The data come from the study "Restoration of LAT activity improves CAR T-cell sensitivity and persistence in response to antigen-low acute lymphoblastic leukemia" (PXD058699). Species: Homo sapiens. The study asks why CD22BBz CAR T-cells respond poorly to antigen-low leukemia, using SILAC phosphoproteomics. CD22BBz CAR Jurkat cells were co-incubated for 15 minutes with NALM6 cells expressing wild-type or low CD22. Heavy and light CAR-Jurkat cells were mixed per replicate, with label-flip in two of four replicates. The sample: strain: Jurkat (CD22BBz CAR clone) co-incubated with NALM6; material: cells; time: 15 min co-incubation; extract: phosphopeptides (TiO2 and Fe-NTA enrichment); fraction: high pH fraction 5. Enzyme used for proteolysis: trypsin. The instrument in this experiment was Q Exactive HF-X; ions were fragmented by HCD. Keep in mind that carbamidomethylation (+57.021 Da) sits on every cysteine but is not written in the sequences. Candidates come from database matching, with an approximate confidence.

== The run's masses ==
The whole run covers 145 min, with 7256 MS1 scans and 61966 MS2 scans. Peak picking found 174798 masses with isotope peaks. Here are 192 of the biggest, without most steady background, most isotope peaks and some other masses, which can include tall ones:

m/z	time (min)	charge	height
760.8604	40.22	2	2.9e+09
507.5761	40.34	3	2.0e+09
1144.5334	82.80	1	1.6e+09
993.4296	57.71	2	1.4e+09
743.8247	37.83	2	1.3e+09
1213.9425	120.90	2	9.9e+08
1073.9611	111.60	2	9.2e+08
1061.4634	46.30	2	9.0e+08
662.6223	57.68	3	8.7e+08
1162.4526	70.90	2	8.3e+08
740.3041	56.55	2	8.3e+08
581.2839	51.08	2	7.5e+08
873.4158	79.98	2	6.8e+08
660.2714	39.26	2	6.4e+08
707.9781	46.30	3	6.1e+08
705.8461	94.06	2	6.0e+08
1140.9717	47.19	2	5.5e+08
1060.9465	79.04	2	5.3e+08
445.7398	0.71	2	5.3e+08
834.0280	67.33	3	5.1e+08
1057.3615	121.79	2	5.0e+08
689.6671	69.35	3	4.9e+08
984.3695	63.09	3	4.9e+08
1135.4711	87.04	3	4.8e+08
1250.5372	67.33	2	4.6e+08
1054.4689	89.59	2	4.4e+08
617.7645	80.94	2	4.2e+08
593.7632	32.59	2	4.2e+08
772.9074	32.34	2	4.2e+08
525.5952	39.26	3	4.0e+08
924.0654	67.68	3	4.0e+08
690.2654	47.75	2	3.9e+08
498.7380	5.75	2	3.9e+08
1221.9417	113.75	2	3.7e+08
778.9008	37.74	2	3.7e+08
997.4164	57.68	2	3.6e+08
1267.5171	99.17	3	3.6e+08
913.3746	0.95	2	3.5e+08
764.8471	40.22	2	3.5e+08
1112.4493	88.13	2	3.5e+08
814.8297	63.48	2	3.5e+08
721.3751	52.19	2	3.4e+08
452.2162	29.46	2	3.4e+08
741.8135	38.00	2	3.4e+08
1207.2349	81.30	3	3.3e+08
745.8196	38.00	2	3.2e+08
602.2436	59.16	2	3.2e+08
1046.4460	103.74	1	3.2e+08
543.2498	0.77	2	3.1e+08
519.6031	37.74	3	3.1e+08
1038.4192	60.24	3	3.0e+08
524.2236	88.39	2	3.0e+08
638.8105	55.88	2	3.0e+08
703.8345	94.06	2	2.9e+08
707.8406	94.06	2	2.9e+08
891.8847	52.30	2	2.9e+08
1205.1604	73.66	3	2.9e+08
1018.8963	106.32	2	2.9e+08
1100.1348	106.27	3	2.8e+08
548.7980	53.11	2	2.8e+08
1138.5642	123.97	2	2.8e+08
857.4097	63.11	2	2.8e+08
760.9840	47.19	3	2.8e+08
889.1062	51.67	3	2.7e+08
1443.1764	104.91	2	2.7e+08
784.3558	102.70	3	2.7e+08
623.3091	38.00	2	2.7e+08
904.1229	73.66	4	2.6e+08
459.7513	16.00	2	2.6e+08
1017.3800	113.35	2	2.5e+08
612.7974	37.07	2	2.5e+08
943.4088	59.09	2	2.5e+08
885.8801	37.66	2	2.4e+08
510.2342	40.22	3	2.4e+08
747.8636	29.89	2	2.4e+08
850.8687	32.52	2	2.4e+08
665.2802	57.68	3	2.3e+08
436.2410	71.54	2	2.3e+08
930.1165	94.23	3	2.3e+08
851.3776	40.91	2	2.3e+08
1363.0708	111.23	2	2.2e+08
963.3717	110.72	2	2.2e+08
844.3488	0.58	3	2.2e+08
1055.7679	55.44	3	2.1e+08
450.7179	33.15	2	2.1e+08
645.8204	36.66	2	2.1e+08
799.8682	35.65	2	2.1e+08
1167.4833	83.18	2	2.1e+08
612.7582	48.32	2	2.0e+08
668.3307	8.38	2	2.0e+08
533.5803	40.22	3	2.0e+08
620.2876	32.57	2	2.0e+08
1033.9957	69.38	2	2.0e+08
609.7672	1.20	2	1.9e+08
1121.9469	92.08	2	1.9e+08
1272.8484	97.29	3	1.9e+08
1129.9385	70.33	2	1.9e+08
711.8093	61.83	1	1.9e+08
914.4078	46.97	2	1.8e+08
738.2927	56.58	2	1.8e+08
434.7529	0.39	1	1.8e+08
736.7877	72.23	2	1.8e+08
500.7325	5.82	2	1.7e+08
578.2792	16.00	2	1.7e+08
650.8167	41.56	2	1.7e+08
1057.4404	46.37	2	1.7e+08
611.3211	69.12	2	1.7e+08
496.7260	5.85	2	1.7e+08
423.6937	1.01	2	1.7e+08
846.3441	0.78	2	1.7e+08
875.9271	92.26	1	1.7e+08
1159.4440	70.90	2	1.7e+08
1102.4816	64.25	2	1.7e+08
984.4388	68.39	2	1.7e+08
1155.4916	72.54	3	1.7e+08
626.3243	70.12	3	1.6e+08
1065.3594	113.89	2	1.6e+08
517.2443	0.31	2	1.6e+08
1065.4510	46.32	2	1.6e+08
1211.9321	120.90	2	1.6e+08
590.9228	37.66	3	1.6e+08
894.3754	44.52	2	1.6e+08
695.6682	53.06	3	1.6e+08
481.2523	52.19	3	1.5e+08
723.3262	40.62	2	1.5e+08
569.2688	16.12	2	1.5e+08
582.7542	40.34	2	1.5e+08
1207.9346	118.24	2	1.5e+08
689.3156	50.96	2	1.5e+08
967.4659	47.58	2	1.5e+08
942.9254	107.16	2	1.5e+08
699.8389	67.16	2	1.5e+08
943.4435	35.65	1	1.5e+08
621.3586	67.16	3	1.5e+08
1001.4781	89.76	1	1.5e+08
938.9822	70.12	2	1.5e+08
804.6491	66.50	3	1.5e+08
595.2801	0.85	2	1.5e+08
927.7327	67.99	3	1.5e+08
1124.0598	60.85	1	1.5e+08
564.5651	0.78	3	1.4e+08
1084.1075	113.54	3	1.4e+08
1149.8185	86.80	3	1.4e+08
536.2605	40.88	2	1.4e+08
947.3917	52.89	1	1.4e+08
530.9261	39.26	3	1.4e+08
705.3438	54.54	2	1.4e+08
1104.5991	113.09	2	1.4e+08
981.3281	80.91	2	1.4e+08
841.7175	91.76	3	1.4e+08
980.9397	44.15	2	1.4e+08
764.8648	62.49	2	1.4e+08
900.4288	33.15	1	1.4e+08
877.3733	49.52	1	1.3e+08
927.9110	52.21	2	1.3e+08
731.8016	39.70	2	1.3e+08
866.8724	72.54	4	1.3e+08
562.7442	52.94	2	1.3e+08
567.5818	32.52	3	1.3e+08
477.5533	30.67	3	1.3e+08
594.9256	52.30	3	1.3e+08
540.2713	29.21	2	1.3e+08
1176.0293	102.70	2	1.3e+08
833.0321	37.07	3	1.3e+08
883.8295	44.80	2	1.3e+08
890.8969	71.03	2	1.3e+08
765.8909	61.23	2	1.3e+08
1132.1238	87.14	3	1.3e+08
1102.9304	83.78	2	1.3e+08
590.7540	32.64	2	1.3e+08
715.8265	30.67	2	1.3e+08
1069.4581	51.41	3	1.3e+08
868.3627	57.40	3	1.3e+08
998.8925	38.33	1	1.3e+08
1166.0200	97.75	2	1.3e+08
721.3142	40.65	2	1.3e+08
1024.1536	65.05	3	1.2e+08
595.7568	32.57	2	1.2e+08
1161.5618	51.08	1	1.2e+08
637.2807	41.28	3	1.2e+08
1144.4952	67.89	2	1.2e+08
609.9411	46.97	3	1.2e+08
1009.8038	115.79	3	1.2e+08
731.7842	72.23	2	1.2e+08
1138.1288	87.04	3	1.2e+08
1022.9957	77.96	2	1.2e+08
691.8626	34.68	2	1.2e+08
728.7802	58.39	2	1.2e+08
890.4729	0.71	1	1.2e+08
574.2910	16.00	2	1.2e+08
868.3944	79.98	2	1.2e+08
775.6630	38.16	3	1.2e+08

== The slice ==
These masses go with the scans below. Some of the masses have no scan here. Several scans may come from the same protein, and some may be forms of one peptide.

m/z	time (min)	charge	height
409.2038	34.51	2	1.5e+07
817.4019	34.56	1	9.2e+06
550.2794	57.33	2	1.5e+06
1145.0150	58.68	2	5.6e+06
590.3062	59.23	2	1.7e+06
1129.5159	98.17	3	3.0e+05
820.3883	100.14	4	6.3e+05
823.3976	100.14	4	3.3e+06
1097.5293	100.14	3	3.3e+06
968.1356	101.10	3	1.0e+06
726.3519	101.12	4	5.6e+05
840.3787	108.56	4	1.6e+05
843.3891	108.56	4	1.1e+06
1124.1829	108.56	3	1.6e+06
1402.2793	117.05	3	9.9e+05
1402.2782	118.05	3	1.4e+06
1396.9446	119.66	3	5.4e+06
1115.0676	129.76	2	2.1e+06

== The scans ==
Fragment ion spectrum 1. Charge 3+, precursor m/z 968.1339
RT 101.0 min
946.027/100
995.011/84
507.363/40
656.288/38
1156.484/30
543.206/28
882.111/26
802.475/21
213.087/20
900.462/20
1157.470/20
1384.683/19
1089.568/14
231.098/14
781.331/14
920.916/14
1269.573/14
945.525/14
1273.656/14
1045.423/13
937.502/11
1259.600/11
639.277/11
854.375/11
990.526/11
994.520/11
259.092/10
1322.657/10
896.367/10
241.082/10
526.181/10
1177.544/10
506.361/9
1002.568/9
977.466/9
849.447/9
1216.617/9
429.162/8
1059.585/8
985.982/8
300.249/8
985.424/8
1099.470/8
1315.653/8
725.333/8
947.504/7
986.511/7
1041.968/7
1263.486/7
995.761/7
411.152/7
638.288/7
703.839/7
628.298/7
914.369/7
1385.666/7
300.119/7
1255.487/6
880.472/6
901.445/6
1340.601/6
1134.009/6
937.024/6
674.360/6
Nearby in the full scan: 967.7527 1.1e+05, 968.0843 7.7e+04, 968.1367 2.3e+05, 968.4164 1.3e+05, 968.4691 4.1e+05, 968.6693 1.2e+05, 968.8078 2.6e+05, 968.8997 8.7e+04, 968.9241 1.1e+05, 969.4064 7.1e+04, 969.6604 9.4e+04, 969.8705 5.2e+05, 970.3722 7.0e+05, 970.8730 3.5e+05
Peak labels: y4 at 507.363, y5 at 674.360, y7 at 900.462, y17^2 at 995.011, y21^2 at 1216.617, y23^2 at 1322.657, b2 at 259.092, b8 at 914.369, y7-H3PO4 at 802.475, y17-H3PO4^2 at 946.027, y17-NH3^2 at 986.511, y18-H3PO4^2 at 1002.568, y19-H3PO4^2 at 1059.585, y23-H3PO4^2 at 1273.656, b2-H2O at 241.082, b8-H2O at 896.367, b19-NH3^2 at 1041.968, a2 at 231.098, PD internal at 213.087, PDS internal at 300.119, EPDS internal at 429.162, PDSEN internal at 543.206, PDSENI internal at 656.288
Rank 1: EEPDSENIPQELLSNLGHPES[Phospho]PPR[Label:13C(6)]K[Label:2H(4)] (prob. 90%)

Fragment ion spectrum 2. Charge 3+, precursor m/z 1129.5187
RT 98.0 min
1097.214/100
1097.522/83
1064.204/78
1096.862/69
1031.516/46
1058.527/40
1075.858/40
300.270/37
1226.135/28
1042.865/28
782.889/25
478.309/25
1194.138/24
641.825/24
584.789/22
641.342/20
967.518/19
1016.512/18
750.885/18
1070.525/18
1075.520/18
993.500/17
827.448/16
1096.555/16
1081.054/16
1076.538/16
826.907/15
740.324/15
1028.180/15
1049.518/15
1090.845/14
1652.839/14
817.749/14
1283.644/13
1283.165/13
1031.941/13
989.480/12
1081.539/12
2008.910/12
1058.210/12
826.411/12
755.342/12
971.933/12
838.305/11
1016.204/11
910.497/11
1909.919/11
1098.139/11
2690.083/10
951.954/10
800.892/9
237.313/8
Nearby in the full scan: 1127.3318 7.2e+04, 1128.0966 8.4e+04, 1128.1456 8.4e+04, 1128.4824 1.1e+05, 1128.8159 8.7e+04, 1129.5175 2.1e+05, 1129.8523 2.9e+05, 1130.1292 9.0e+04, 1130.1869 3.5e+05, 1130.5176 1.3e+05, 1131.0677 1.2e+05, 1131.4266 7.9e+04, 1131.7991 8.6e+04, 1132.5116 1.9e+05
Peak labels: y4 at 478.309, y6 at 827.448, y8 at 1031.516, y9^2 at 584.789, y13^2 at 782.889, y14^2 at 826.411, y19^2 at 1096.555, y21^2 at 1226.135, y22^2 at 1283.165, y8-CH4SO at 967.518, y21-CH4SO^2 at 1194.138, b8-H3PO4 at 838.305, parent-H3PO4^3 at 1096.862, y14^2 iso1 at 826.907
Rank 1: S[Phospho]GSTES[Phospho]LNPR[Label:13C(6)]PQTTISPADLHGM[Oxidation]WYPTVR[Label:13C(6)] (prob. 25%) or S[Phospho]GS[Phospho]TESLNPR[Label:13C(6)]PQTTISPADLHGM[Oxidation]WYPTVR[Label:13C(6)] (prob. 25%) or S[Phospho]GST[Phospho]ESLNPR[Label:13C(6)]PQTTISPADLHGM[Oxidation]WYPTVR[Label:13C(6)] (prob. 15%) or SGS[Phospho]TES[Phospho]LNPR[Label:13C(6)]PQTTISPADLHGM[Oxidation]WYPTVR[Label:13C(6)] (prob. 10%)
The peaks do not settle the modification site.

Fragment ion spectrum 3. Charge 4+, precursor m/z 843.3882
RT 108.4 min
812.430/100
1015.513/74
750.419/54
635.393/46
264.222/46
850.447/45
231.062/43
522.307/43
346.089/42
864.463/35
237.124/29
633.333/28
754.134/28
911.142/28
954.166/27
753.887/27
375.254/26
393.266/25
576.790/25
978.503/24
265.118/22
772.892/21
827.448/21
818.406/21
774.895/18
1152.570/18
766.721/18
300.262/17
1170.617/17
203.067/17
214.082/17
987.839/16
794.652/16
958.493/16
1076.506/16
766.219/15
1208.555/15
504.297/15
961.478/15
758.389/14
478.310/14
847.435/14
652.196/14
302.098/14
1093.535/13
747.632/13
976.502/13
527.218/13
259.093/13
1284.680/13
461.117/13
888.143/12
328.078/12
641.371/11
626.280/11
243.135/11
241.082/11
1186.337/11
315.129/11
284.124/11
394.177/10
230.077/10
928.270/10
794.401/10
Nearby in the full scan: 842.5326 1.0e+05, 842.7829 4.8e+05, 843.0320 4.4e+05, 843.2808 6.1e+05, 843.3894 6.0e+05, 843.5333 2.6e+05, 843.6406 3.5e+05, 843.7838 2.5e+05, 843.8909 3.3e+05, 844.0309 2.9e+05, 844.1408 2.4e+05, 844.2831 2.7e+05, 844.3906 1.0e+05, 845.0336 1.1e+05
Peak labels: y4 at 478.310, y5 at 641.371, y6 at 827.448, y7 at 958.493, y8 at 1015.513, y9 at 1152.570, y9^2 at 576.790, y10^2 at 633.333, y13^2 at 774.895, y14^2 at 818.406, y21^3 at 812.430, y22^3 at 850.447, y23^3 at 888.143, b3-H3PO4 at 214.082, b4-H3PO4 at 315.129, PAD internal at 284.124
Rank 1: SGS[Phospho]TES[Phospho]LNPR[Label:13C(6)]PQTTISPADLHGMWYPTVR[Label:13C(6)] (prob. 15%) or S[Phospho]GSTES[Phospho]LNPR[Label:13C(6)]PQTTISPADLHGMWYPTVR[Label:13C(6)] (prob. 15%) or SGS[Phospho]TESLNPR[Label:13C(6)]PQT[Phospho]TISPADLHGMWYPTVR[Label:13C(6)] (prob. 10%) or SGS[Phospho]TESLNPR[Label:13C(6)]PQTT[Phospho]ISPADLHGMWYPTVR[Label:13C(6)] (prob. 10%)
The peaks do not settle the modification site.

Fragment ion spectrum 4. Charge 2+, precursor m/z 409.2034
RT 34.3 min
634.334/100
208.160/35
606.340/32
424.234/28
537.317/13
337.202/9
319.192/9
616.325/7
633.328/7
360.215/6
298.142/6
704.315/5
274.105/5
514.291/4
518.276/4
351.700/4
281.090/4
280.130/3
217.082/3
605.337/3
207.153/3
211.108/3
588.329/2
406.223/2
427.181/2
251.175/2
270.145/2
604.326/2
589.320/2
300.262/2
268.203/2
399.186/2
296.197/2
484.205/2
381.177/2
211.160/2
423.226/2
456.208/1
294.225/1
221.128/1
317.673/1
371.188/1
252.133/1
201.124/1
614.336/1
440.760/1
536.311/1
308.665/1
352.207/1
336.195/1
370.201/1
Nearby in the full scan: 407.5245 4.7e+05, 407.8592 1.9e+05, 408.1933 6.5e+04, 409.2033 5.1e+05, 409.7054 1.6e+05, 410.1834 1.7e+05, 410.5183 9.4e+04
Peak labels: y2 at 208.160, y3 at 337.202, y4 at 424.234, y5 at 537.317, y6 at 704.315, b2 at 281.090, y3-H2O at 319.192, y4-H2O at 406.223, y6-H3PO4 at 606.340, b3-H3PO4 at 296.197, parent-H3PO4^2 at 360.215, LS internal at 201.124, SE internal at 217.082, SEG internal at 274.105
Rank 1: LS[Phospho]LSEGK[Label:2H(4)] (prob. 99%)

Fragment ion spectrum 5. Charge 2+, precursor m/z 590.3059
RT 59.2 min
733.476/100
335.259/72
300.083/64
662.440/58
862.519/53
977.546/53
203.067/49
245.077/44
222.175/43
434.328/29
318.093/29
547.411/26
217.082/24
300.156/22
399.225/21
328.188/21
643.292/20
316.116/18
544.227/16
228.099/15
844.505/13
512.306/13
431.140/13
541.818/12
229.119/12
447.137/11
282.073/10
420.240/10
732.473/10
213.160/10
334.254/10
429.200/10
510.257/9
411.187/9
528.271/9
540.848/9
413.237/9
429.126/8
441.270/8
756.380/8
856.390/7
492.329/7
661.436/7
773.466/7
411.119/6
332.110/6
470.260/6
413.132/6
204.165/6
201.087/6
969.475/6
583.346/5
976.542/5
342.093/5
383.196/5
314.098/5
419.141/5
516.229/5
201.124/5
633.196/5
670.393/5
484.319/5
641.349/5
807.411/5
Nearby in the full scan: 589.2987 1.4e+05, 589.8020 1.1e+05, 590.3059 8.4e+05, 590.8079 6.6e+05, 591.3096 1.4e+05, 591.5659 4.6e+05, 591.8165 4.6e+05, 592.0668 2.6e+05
Peak labels: y2 at 222.175, y3 at 335.259, y4 at 434.328, y5 at 547.411, y6 at 662.440, y7 at 733.476, y8 at 862.519, y9 at 977.546, b2 at 203.067, b3 at 318.093, b4 at 447.137, b6 at 633.196, y2-H2O at 204.165, y8-H2O at 844.505, b3-H2O at 300.083, b4-H2O at 429.126, a4 at 419.141, EA internal at 201.087, DL-CO internal at 201.124, LV internal at 213.160, DE-CO internal at 217.082, DL internal at 229.119, DE internal at 245.077, ADL internal at 300.156, SDE-H2O internal at 314.098, DEA internal at 316.116, DLV internal at 328.188, SDE internal at 332.110, ADLV internal at 399.225, EADL internal at 429.200, DEAD internal at 431.140, DLVL internal at 441.270
Rank 1: DSDEADLVLAK[Label:2H(4)] (prob. 99%)

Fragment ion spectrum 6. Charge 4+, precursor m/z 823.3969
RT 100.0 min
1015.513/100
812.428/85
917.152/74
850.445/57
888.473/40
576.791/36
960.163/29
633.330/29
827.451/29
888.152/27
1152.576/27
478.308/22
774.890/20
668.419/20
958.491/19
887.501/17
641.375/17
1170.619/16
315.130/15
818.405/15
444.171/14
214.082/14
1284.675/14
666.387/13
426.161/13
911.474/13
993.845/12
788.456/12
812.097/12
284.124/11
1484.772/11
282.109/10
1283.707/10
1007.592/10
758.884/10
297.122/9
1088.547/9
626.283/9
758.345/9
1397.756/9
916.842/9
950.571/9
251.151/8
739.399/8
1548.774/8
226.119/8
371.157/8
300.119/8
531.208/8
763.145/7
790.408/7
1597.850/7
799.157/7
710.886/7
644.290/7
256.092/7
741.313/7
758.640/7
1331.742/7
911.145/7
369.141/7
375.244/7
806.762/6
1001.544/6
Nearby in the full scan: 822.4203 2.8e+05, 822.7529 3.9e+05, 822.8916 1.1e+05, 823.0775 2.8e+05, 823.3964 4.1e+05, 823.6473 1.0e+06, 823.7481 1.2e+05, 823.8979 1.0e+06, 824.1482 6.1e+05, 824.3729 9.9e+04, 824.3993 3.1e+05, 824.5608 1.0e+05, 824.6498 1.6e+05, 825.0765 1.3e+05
Peak labels: y4 at 478.308, y5 at 641.375, y6 at 827.451, y7 at 958.491, y8 at 1015.513, y9 at 1152.576, y9^2 at 576.791, y10^2 at 633.330, y13 at 1548.774, y13^2 at 774.890, y14^2 at 818.405, y19^2 at 1088.547, y21^3 at 812.428, y22^3 at 850.445, y24^3 at 917.152, y25^3 at 960.163, y26^3 at 993.845, b3-H3PO4 at 214.082, b4-H3PO4 at 315.130, b5-H3PO4 at 444.171, b6-H3PO4 at 531.208, b7-H3PO4 at 644.290, PQ internal at 226.119, LH internal at 251.151, PAD internal at 284.124, SPAD internal at 371.157
Rank 1: SGS[Phospho]TESLNPR[Label:13C(6)]PQTTISPADLHGMWYPTVR[Label:13C(6)] (prob. 30%) or S[Phospho]GSTESLNPR[Label:13C(6)]PQTTISPADLHGMWYPTVR[Label:13C(6)] (prob. 30%) or SGSTES[Phospho]LNPR[Label:13C(6)]PQTTISPADLHGMWYPTVR[Label:13C(6)] (prob. 20%) or SGST[Phospho]ESLNPR[Label:13C(6)]PQTTISPADLHGMWYPTVR[Label:13C(6)] (prob. 5%)
The peaks do not settle the modification site.

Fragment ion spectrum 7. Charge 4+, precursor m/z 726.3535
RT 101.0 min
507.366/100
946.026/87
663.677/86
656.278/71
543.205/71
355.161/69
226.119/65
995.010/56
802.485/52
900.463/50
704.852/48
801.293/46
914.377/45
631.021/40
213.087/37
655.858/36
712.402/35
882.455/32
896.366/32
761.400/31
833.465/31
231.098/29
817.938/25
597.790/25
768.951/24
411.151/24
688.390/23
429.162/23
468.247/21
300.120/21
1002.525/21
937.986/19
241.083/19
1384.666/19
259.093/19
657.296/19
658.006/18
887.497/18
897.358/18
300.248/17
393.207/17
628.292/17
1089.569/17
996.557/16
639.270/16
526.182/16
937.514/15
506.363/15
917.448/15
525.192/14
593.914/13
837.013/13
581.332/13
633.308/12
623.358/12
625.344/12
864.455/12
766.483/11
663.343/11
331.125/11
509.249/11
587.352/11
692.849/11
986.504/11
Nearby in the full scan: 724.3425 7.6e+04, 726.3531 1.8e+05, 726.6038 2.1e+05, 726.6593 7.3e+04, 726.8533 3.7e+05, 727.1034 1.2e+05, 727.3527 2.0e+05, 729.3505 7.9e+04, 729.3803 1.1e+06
Same neutral mass as scan 1, at another charge and at about the same time. Shared peaks include scan 1's b2, b8, y4, y7 and y17^2.
Peak labels: y4 at 507.366, y7 at 900.463, y12^2 at 704.852, y13^2 at 761.400, y14^2 at 817.938, y15^2 at 882.455, y17^2 at 995.010, y17^3 at 663.677, b2 at 259.093, b7 at 801.293, b8 at 914.377, y6-H2O^2 at 393.207, y7-H3PO4 at 802.485, y9-H3PO4 at 996.557, y12-H3PO4^2 at 655.858, y13-H3PO4^2 at 712.402, y14-H3PO4^2 at 768.951, y15-H3PO4^2 at 833.465, y16-NH3^2 at 937.986, y17-H3PO4^2 at 946.026, y17-NH3^2 at 986.504, b2-H2O at 241.083, b8-H2O at 896.366, b8-NH3 at 897.358, a2 at 231.098, PD internal at 213.087, PQ internal at 226.119, PDS internal at 300.120, SEN internal at 331.125, PQE internal at 355.161, EPDS internal at 429.162, IPQE internal at 468.247, PDSEN internal at 543.205, PQELL internal at 581.332
Rank 1: EEPDSENIPQELLSNLGHPES[Phospho]PPR[Label:13C(6)]K[Label:2H(4)] (prob. 90%)

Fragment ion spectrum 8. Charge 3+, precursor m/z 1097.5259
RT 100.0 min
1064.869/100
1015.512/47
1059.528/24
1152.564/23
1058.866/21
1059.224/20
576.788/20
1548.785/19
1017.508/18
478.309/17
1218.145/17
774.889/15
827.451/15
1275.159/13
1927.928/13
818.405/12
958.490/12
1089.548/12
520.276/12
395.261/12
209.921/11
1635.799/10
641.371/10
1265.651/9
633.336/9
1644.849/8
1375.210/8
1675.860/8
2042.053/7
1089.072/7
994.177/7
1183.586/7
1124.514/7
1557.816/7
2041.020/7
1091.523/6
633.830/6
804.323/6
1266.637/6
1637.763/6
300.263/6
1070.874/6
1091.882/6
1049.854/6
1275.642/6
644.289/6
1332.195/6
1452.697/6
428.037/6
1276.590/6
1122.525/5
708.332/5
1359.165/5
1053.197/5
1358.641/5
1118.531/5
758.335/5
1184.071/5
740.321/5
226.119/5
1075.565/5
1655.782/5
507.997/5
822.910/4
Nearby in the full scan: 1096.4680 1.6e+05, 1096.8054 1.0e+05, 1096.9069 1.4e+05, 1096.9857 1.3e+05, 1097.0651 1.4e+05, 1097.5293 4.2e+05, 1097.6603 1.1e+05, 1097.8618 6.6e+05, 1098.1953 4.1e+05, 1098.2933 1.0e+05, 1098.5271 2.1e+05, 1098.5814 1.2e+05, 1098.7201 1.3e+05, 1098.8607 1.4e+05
Peak labels: y4 at 478.309, y5 at 641.371, y6 at 827.451, y7 at 958.490, y8 at 1015.512, y9 at 1152.564, y9^2 at 576.788, y10 at 1265.651, y10^2 at 633.336, y13 at 1548.785, y13^2 at 774.889, y14 at 1635.799, y14^2 at 818.405, y21^2 at 1218.145, y22^2 at 1275.159, y24^2 at 1375.210, b15 at 1655.782, y22-NH3^2 at 1266.637, b7-H3PO4 at 644.289, b8-H3PO4 at 758.335, b10-H3PO4 at 1017.508, b15-H3PO4 at 1557.816, b15-H2O at 1637.763, b16-H3PO4 at 1644.849, b16-H3PO4^2 at 822.910, b19-H3PO4 at 1927.928, b20-H3PO4 at 2041.020, b21-H3PO4^2 at 1089.548, b23-H3PO4^2 at 1183.586, parent-H3PO4^3 at 1064.869, parent-H2O^3 at 1091.523, PQ internal at 226.119
Rank 1: S[Phospho]GSTESLNPR[Label:13C(6)]PQTTISPADLHGMWYPTVR[Label:13C(6)] (prob. 45%) or SGS[Phospho]TESLNPR[Label:13C(6)]PQTTISPADLHGMWYPTVR[Label:13C(6)] (prob. 30%) or SGST[Phospho]ESLNPR[Label:13C(6)]PQTTISPADLHGMWYPTVR[Label:13C(6)] (prob. 10%)
The peaks do not settle the modification site.

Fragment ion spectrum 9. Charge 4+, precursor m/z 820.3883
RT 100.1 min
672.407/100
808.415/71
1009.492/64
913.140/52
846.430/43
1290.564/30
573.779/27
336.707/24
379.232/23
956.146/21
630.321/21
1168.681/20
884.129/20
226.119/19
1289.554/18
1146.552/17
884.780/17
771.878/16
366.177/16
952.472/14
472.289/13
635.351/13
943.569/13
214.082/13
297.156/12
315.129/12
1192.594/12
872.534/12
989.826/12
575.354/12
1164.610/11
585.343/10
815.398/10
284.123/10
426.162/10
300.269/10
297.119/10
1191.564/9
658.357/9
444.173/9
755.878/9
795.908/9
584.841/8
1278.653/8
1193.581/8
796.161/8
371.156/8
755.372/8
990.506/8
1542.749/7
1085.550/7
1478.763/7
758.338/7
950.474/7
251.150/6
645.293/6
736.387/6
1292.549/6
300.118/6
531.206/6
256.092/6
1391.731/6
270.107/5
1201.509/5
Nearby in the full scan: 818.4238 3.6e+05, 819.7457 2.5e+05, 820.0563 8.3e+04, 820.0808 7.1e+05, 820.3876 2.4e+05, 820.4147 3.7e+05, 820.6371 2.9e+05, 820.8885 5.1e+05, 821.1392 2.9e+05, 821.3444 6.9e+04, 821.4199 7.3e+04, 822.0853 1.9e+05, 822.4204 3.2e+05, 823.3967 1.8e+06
Peak labels: y4 at 472.289, y5 at 635.351, y7 at 952.472, y8 at 1009.492, y9 at 1146.552, y9^2 at 573.779, y10^2 at 630.321, y13 at 1542.749, y13^2 at 771.878, y14^2 at 815.398, y19^2 at 1085.550, y21^3 at 808.415, y22^3 at 846.430, y23^3 at 884.129, y24^3 at 913.140, y25^3 at 956.146, y26^3 at 989.826, b3-H3PO4 at 214.082, b4-H3PO4 at 315.129, b5-H3PO4 at 444.173, b6-H3PO4 at 531.206, b8-H3PO4 at 758.338, PQ internal at 226.119, LH internal at 251.150, PAD internal at 284.123, DLH internal at 366.177, SPAD internal at 371.156
Rank 1: SGS[Phospho]TESLNPRPQTTISPADLHGMWYPTVR (prob. 35%) or S[Phospho]GSTESLNPRPQTTISPADLHGMWYPTVR (prob. 30%) or SGSTES[Phospho]LNPRPQTTISPADLHGMWYPTVR (prob. 20%) or SGST[Phospho]ESLNPRPQTTISPADLHGMWYPTVR (prob. 5%)
The peaks do not settle the modification site.

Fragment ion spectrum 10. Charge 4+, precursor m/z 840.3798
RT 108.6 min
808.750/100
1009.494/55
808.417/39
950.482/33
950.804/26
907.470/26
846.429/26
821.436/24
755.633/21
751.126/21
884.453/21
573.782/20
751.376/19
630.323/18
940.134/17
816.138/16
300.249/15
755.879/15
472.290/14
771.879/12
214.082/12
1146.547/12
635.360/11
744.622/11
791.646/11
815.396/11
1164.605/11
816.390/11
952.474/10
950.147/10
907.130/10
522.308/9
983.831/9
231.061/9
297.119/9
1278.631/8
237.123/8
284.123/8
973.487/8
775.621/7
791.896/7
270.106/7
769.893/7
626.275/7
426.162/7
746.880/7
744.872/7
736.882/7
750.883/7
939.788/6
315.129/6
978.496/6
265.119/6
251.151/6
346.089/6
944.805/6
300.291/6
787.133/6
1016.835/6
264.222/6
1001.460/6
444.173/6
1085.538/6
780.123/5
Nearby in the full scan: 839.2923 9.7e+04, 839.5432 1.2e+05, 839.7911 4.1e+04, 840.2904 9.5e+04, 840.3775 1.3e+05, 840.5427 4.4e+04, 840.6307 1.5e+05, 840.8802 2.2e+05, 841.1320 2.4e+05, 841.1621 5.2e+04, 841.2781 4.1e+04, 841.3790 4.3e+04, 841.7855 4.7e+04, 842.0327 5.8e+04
Peak labels: y4 at 472.290, y5 at 635.360, y6 at 821.436, y7 at 952.474, y8 at 1009.494, y9 at 1146.547, y9^2 at 573.782, y10^2 at 630.323, y13^2 at 771.879, y14^2 at 815.396, y19^2 at 1085.538, y21^3 at 808.417, y22^3 at 846.429, y24^3 at 939.788, b3-H3PO4 at 214.082, b4-H3PO4 at 315.129, b5-H3PO4 at 444.173, b19-H3PO4^2 at 1001.460, PAD internal at 284.123, y21^3 iso1 at 808.750
Rank 1: S[Phospho]GSTES[Phospho]LNPRPQTTISPADLHGMWYPTVR (prob. 25%) or SGS[Phospho]TES[Phospho]LNPRPQTTISPADLHGMWYPTVR (prob. 25%) or SGST[Phospho]ES[Phospho]LNPRPQTTISPADLHGMWYPTVR (prob. 5%)
The peaks do not settle the modification site.

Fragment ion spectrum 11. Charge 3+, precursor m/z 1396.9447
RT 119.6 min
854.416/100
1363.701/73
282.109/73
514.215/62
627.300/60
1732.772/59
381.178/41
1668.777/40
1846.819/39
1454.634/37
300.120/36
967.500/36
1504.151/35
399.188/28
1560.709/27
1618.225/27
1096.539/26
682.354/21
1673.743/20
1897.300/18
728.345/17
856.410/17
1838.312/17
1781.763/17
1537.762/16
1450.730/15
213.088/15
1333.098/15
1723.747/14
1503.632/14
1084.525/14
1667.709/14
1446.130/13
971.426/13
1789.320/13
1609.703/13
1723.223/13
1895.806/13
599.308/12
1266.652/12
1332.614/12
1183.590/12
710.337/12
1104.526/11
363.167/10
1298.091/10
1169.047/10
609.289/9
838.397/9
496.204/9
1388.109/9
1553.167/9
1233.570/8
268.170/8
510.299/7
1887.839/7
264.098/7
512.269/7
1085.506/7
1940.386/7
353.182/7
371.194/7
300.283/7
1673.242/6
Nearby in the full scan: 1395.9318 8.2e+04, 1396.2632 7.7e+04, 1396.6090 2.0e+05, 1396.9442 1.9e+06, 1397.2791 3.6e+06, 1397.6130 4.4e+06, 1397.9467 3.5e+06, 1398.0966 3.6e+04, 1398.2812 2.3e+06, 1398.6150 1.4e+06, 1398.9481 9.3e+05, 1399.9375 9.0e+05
Peak labels: y2 at 268.170, y4 at 510.299, y7 at 854.416, y8 at 967.500, y9 at 1096.539, y11 at 1266.652, y12 at 1363.701, y12^2 at 682.354, y13 at 1450.730, y14 at 1537.762, y19^2 at 1104.526, y20^2 at 1169.047, y21^2 at 1233.570, y22^2 at 1298.091, y24^2 at 1446.130, y25^2 at 1503.632, y26^2 at 1553.167, y27^2 at 1609.703, y30^2 at 1781.763, y31^2 at 1838.312, y32^2 at 1895.806, b2 at 213.088, b3 at 300.120, b4 at 399.188, b5 at 514.215, b6 at 627.300, b7 at 728.345, b8 at 856.410, b9 at 971.426, b10 at 1084.525, b11 at 1183.590, y23-H3PO4^2 at 1332.614, y25-H3PO4^2 at 1454.634, y27-H3PO4^2 at 1560.709, y28-H3PO4^2 at 1618.225, y30-H3PO4^2 at 1732.772, y31-H3PO4^2 at 1789.320, y32-H3PO4^2 at 1846.819, b3-H2O at 282.109, b4-H2O at 381.178, b5-H2O at 496.204, b6-H2O at 609.289, b7-H2O at 710.337, b8-H2O at 838.397, a4 at 371.194, a6 at 599.308, PSVDI internal at 512.269
Rank 1: DPSVDITQDLVDES[Phospho]EEER[Label:13C(6)]FDDMSSPGLELPSCELSR[Label:13C(6)] (prob. 99%)

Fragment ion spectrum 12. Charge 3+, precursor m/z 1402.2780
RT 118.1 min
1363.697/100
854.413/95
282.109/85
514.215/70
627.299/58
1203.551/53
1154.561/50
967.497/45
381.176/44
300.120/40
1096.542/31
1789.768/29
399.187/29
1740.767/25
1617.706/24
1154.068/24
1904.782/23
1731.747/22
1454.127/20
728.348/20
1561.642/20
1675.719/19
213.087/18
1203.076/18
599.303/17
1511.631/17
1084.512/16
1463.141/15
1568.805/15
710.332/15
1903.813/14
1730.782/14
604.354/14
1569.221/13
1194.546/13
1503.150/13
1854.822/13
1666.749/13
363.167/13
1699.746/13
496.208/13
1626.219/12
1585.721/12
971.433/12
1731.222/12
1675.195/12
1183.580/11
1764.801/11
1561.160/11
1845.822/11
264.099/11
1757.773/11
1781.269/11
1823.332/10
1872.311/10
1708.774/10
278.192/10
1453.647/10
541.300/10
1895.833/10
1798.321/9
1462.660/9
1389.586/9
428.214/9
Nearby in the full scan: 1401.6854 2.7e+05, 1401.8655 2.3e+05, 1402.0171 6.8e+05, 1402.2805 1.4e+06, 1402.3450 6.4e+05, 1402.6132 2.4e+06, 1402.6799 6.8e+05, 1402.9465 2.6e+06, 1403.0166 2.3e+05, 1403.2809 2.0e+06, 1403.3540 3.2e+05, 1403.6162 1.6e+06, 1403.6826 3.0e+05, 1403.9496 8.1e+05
Compared with scan 11, this peptide measures about 16.00 Da heavier. Shared peaks include that scan's b7, b9, b10, b11, y7, y8, y9 and y12. Shifted by that mass, divided by the ion's charge: that scan's y25^2 to 1511.631, y26^2 to 1561.160, y30^2 to 1789.768, y32^2 to 1903.813.
Peak labels: y7 at 854.413, y8 at 967.497, y9 at 1096.542, y12 at 1363.697, y23^2 at 1389.586, y25^2 at 1511.631, y26^2 at 1561.160, y30^2 at 1789.768, y32^2 at 1903.813, b2 at 213.087, b3 at 300.120, b4 at 399.187, b5 at 514.215, b6 at 627.299, b7 at 728.348, b9 at 971.433, b10 at 1084.512, b11 at 1183.580, y28-H3PO4^2 at 1626.219, y30-H3PO4^2 at 1740.767, y30-CH4SO^2 at 1757.773, y30-NH3^2 at 1781.269, y32-H3PO4^2 at 1854.822, b3-H2O at 282.109, b4-H2O at 381.176, b5-H2O at 496.208, b7-H2O at 710.332, a6 at 599.303
Rank 1: DPSVDITQDLVDESEEER[Label:13C(6)]FDDM[Oxidation]SS[Phospho]PGLELPSCELSR[Label:13C(6)] (prob. 60%) or DPSVDITQDLVDES[Phospho]EEER[Label:13C(6)]FDDM[Oxidation]SSPGLELPSCELSR[Label:13C(6)] (prob. 30%) or DPSVDITQDLVDESEEER[Label:13C(6)]FDDM[Oxidation]S[Phospho]SPGLELPSCELSR[Label:13C(6)] (prob. 10%)
The peaks do not settle the modification site.

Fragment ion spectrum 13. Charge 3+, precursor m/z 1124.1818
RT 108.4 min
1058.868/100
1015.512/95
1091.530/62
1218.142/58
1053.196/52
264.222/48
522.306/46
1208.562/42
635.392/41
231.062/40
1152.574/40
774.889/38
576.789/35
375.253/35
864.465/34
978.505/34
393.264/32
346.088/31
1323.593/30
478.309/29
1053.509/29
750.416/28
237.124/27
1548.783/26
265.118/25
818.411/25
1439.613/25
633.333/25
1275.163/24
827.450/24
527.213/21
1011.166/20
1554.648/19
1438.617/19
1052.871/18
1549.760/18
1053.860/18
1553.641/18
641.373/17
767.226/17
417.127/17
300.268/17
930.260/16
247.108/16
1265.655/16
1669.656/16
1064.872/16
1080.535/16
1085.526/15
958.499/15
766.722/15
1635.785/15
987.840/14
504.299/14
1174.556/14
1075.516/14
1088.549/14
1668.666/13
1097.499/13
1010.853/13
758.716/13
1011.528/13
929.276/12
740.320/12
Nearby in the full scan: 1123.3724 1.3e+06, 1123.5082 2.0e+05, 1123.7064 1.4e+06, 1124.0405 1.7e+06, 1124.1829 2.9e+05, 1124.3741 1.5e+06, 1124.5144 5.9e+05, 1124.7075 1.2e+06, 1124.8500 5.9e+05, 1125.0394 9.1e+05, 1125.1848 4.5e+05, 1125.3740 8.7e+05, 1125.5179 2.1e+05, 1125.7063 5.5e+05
Peak labels: y4 at 478.309, y5 at 641.373, y6 at 827.450, y7 at 958.499, y8 at 1015.512, y9 at 1152.574, y9^2 at 576.789, y10 at 1265.655, y10^2 at 633.333, y13 at 1548.783, y13^2 at 774.889, y14 at 1635.785, y14^2 at 818.411, y19^2 at 1088.549, y21^2 at 1218.142, y22^2 at 1275.163, b25-NH3^2 at 1438.617, parent-H3PO4^3 at 1091.530
Rank 1: S[Phospho]GSTES[Phospho]LNPR[Label:13C(6)]PQTTISPADLHGMWYPTVR[Label:13C(6)] (prob. 25%) or S[Phospho]GS[Phospho]TESLNPR[Label:13C(6)]PQTTISPADLHGMWYPTVR[Label:13C(6)] (prob. 20%) or S[Phospho]GST[Phospho]ESLNPR[Label:13C(6)]PQTTISPADLHGMWYPTVR[Label:13C(6)] (prob. 15%) or SGS[Phospho]TES[Phospho]LNPR[Label:13C(6)]PQTTISPADLHGMWYPTVR[Label:13C(6)] (prob. 10%)
The peaks do not settle the modification site.

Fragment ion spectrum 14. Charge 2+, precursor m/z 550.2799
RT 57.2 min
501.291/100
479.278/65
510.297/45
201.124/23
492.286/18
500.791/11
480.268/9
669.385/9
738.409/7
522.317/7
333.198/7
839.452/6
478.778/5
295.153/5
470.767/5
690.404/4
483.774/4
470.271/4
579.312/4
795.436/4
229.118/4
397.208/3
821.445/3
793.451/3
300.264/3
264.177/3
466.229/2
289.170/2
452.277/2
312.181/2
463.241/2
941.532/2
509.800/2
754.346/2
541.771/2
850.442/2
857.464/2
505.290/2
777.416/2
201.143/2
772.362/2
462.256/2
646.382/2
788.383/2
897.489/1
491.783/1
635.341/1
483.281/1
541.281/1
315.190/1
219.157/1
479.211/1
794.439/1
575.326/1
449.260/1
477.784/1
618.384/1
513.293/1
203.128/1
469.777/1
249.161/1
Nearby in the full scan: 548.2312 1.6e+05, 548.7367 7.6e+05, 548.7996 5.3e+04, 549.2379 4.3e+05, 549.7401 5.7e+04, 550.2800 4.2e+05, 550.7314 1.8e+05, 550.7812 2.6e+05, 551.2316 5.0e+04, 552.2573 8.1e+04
Peak labels: y2 at 312.181, y4 at 522.317, y5 at 669.385, b2 at 264.177, b6 at 788.383, y2-NH3 at 295.153, y4-NH3 at 505.290, y6-H3PO4 at 738.409, y7-H3PO4 at 839.452, b3-H3PO4 at 333.198, b4-H3PO4 at 480.268, b6-H3PO4 at 690.404, b7-H3PO4 at 821.445, parent-H3PO4^2 at 501.291, parent-H2O^2 at 541.281, parent-NH3^2 at 541.771
Rank 1: R[Label:13C(6)]TS[Phospho]FPLMR[Label:13C(6)] (prob. 98%)

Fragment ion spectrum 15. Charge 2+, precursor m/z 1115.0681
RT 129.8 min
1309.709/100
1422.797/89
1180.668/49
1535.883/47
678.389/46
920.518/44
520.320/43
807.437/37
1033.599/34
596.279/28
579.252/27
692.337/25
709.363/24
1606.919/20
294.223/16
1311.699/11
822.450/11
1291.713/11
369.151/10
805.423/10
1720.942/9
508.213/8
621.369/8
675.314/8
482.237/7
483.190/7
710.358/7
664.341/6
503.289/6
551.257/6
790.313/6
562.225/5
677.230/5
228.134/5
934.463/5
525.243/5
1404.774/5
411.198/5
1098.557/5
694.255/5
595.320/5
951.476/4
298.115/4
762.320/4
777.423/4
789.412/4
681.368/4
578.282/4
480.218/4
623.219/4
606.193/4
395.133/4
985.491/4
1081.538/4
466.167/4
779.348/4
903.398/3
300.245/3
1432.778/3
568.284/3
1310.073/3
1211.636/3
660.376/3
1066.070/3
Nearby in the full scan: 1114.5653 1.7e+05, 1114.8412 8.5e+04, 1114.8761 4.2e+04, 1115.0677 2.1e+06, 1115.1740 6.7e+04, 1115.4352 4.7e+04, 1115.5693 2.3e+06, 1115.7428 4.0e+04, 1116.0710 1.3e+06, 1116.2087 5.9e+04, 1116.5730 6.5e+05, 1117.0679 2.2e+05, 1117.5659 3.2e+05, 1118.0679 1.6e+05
Peak labels: y2 at 294.223, y4 at 520.320, y5 at 621.369, y6 at 678.389, y7 at 807.437, y8 at 920.518, y9 at 1033.599, y10 at 1180.668, y11 at 1309.709, y12 at 1422.797, y13 at 1535.883, y14 at 1606.919, b2 at 228.134, b3 at 395.133, b5 at 623.219, b6 at 694.255, y4-NH3 at 503.289, y6-H2O at 660.376, y7-H2O at 789.412, y11-H2O at 1291.713, y12-H2O at 1404.774, b4-H3PO4 at 411.198, b5-H3PO4 at 525.243, b5-NH3 at 606.193, b6-H3PO4 at 596.279, b6-NH3 at 677.230, b7-H3PO4 at 709.363, b7-NH3 at 790.313, b8-H3PO4 at 822.450, b8-NH3 at 903.398, b10-H3PO4 at 1098.557, b11-H3PO4 at 1211.636, parent-H3PO4^2 at 1066.070
Rank 1: LNS[Phospho]NNALIEFLLEGTPEIR[Label:13C(6)] (prob. 99%)

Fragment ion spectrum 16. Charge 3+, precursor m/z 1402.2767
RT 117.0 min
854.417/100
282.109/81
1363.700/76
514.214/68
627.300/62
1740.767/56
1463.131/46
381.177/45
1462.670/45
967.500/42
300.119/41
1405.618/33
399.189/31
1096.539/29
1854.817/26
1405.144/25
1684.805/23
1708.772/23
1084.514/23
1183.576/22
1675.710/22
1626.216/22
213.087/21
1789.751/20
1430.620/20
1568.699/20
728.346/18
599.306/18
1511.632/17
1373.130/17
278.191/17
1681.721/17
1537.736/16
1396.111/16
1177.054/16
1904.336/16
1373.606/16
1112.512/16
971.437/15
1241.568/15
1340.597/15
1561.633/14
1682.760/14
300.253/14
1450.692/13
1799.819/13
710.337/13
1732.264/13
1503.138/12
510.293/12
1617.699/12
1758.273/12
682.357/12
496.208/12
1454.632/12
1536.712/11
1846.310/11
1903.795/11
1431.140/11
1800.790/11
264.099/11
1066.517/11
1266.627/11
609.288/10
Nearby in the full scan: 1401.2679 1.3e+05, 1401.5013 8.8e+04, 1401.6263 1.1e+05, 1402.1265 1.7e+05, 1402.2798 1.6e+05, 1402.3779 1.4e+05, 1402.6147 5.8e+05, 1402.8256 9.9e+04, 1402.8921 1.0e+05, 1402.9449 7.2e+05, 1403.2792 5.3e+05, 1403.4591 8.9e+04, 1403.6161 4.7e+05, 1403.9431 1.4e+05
Compared with scan 11, this peptide measures about 16.00 Da heavier. The peaks in common include scan 11's y4, y7, y8, y9, y11, y12, y12^2 and y14. Moved by the same mass, divided by the ion's charge: that scan's y19^2 to 1112.512, y20^2 to 1177.054, y21^2 to 1241.568, y25^2 to 1511.632, y27^2 to 1617.699.
Peak labels: y4 at 510.293, y7 at 854.417, y8 at 967.500, y9 at 1096.539, y11 at 1266.627, y12 at 1363.700, y12^2 at 682.357, y14 at 1537.736, y15 at 1684.805, y16 at 1799.819, y19^2 at 1112.512, y20^2 at 1177.054, y21^2 at 1241.568, y25^2 at 1511.632, y27^2 at 1617.699, y30^2 at 1789.751, y31^2 at 1846.310, y32^2 at 1903.795, b2 at 213.087, b3 at 300.119, b4 at 399.189, b5 at 514.214, b6 at 627.300, b7 at 728.346, b9 at 971.437, b10 at 1084.514, b11 at 1183.576, y23-H3PO4^2 at 1340.597, y24-H3PO4^2 at 1405.144, y25-NH3^2 at 1503.138, y27-H3PO4^2 at 1568.699, y28-H3PO4^2 at 1626.216, y30-H3PO4^2 at 1740.767, y32-H3PO4^2 at 1854.817, y33-H3PO4^2 at 1904.336, b3-H2O at 282.109, b4-H2O at 381.177, b5-H2O at 496.208, b6-H2O at 609.288, b7-H2O at 710.337, b10-H2O at 1066.517, a6 at 599.306
Rank 1: DPSVDITQDLVDES[Phospho]EEER[Label:13C(6)]FDDM[Oxidation]SSPGLELPSCELSR[Label:13C(6)] (prob. 98%)

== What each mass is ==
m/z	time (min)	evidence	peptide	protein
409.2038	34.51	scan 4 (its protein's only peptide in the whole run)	LS[Phospho]LSEGK[Label:2H(4)]	GLYR1 (rests on one peptide)
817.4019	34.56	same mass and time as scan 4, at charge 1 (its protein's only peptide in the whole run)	LS[Phospho]LSEGK[Label:2H(4)]	GLYR1 (rests on one peptide)
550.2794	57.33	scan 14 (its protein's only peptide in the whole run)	R[Label:13C(6)]TS[Phospho]FPLMR[Label:13C(6)]	SUCO (rests on one peptide)
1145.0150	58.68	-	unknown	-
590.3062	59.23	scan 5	DSDEADLVLAK[Label:2H(4)]	CBX3
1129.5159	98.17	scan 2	S[Phospho]GSTES[Phospho]LNPR[Label:13C(6)]PQTTISPADLHGM[Oxidation]WYPTVR[Label:13C(6)] (only a guess)	COG3, if the peptide is right
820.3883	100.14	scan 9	SGS[Phospho]TESLNPRPQTTISPADLHGMWYPTVR (site uncertain)	COG3
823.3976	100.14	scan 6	SGS[Phospho]TESLNPR[Label:13C(6)]PQTTISPADLHGMWYPTVR[Label:13C(6)] (site uncertain)	COG3
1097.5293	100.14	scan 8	S[Phospho]GSTESLNPR[Label:13C(6)]PQTTISPADLHGMWYPTVR[Label:13C(6)] (site uncertain)	COG3
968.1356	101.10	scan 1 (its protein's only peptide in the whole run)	EEPDSENIPQELLSNLGHPES[Phospho]PPR[Label:13C(6)]K[Label:2H(4)]	SKP2 (rests on one peptide)
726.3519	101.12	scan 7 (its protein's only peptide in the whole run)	EEPDSENIPQELLSNLGHPES[Phospho]PPR[Label:13C(6)]K[Label:2H(4)]	SKP2 (rests on one peptide)
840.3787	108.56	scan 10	S[Phospho]GSTES[Phospho]LNPRPQTTISPADLHGMWYPTVR (only a guess)	COG3, if the peptide is right
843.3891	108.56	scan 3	SGS[Phospho]TES[Phospho]LNPR[Label:13C(6)]PQTTISPADLHGMWYPTVR[Label:13C(6)] (only a guess)	COG3, if the peptide is right
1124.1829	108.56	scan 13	S[Phospho]GSTES[Phospho]LNPR[Label:13C(6)]PQTTISPADLHGMWYPTVR[Label:13C(6)] (only a guess)	COG3, if the peptide is right
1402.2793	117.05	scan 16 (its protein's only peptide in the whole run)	DPSVDITQDLVDES[Phospho]EEER[Label:13C(6)]FDDM[Oxidation]SSPGLELPSCELSR[Label:13C(6)]	PPP4R3A (rests on one peptide)
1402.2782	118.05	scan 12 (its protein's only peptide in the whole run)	DPSVDITQDLVDESEEER[Label:13C(6)]FDDM[Oxidation]SS[Phospho]PGLELPSCELSR[Label:13C(6)] (site uncertain)	PPP4R3A (rests on one peptide)
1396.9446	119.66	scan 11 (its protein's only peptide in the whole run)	DPSVDITQDLVDES[Phospho]EEER[Label:13C(6)]FDDMSSPGLELPSCELSR[Label:13C(6)]	PPP4R3A (rests on one peptide)
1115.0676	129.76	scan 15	LNS[Phospho]NNALIEFLLEGTPEIR[Label:13C(6)]	COG3

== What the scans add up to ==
- Scans 6, 8, 9 and 15: 2 peptides of Conserved oligomeric Golgi complex subunit 3 (COG3, Q96JB2). These scans cover residues 531-559 and 661-679 of its 828 residues. Scans 2, 3, 10 and 13 may belong here too.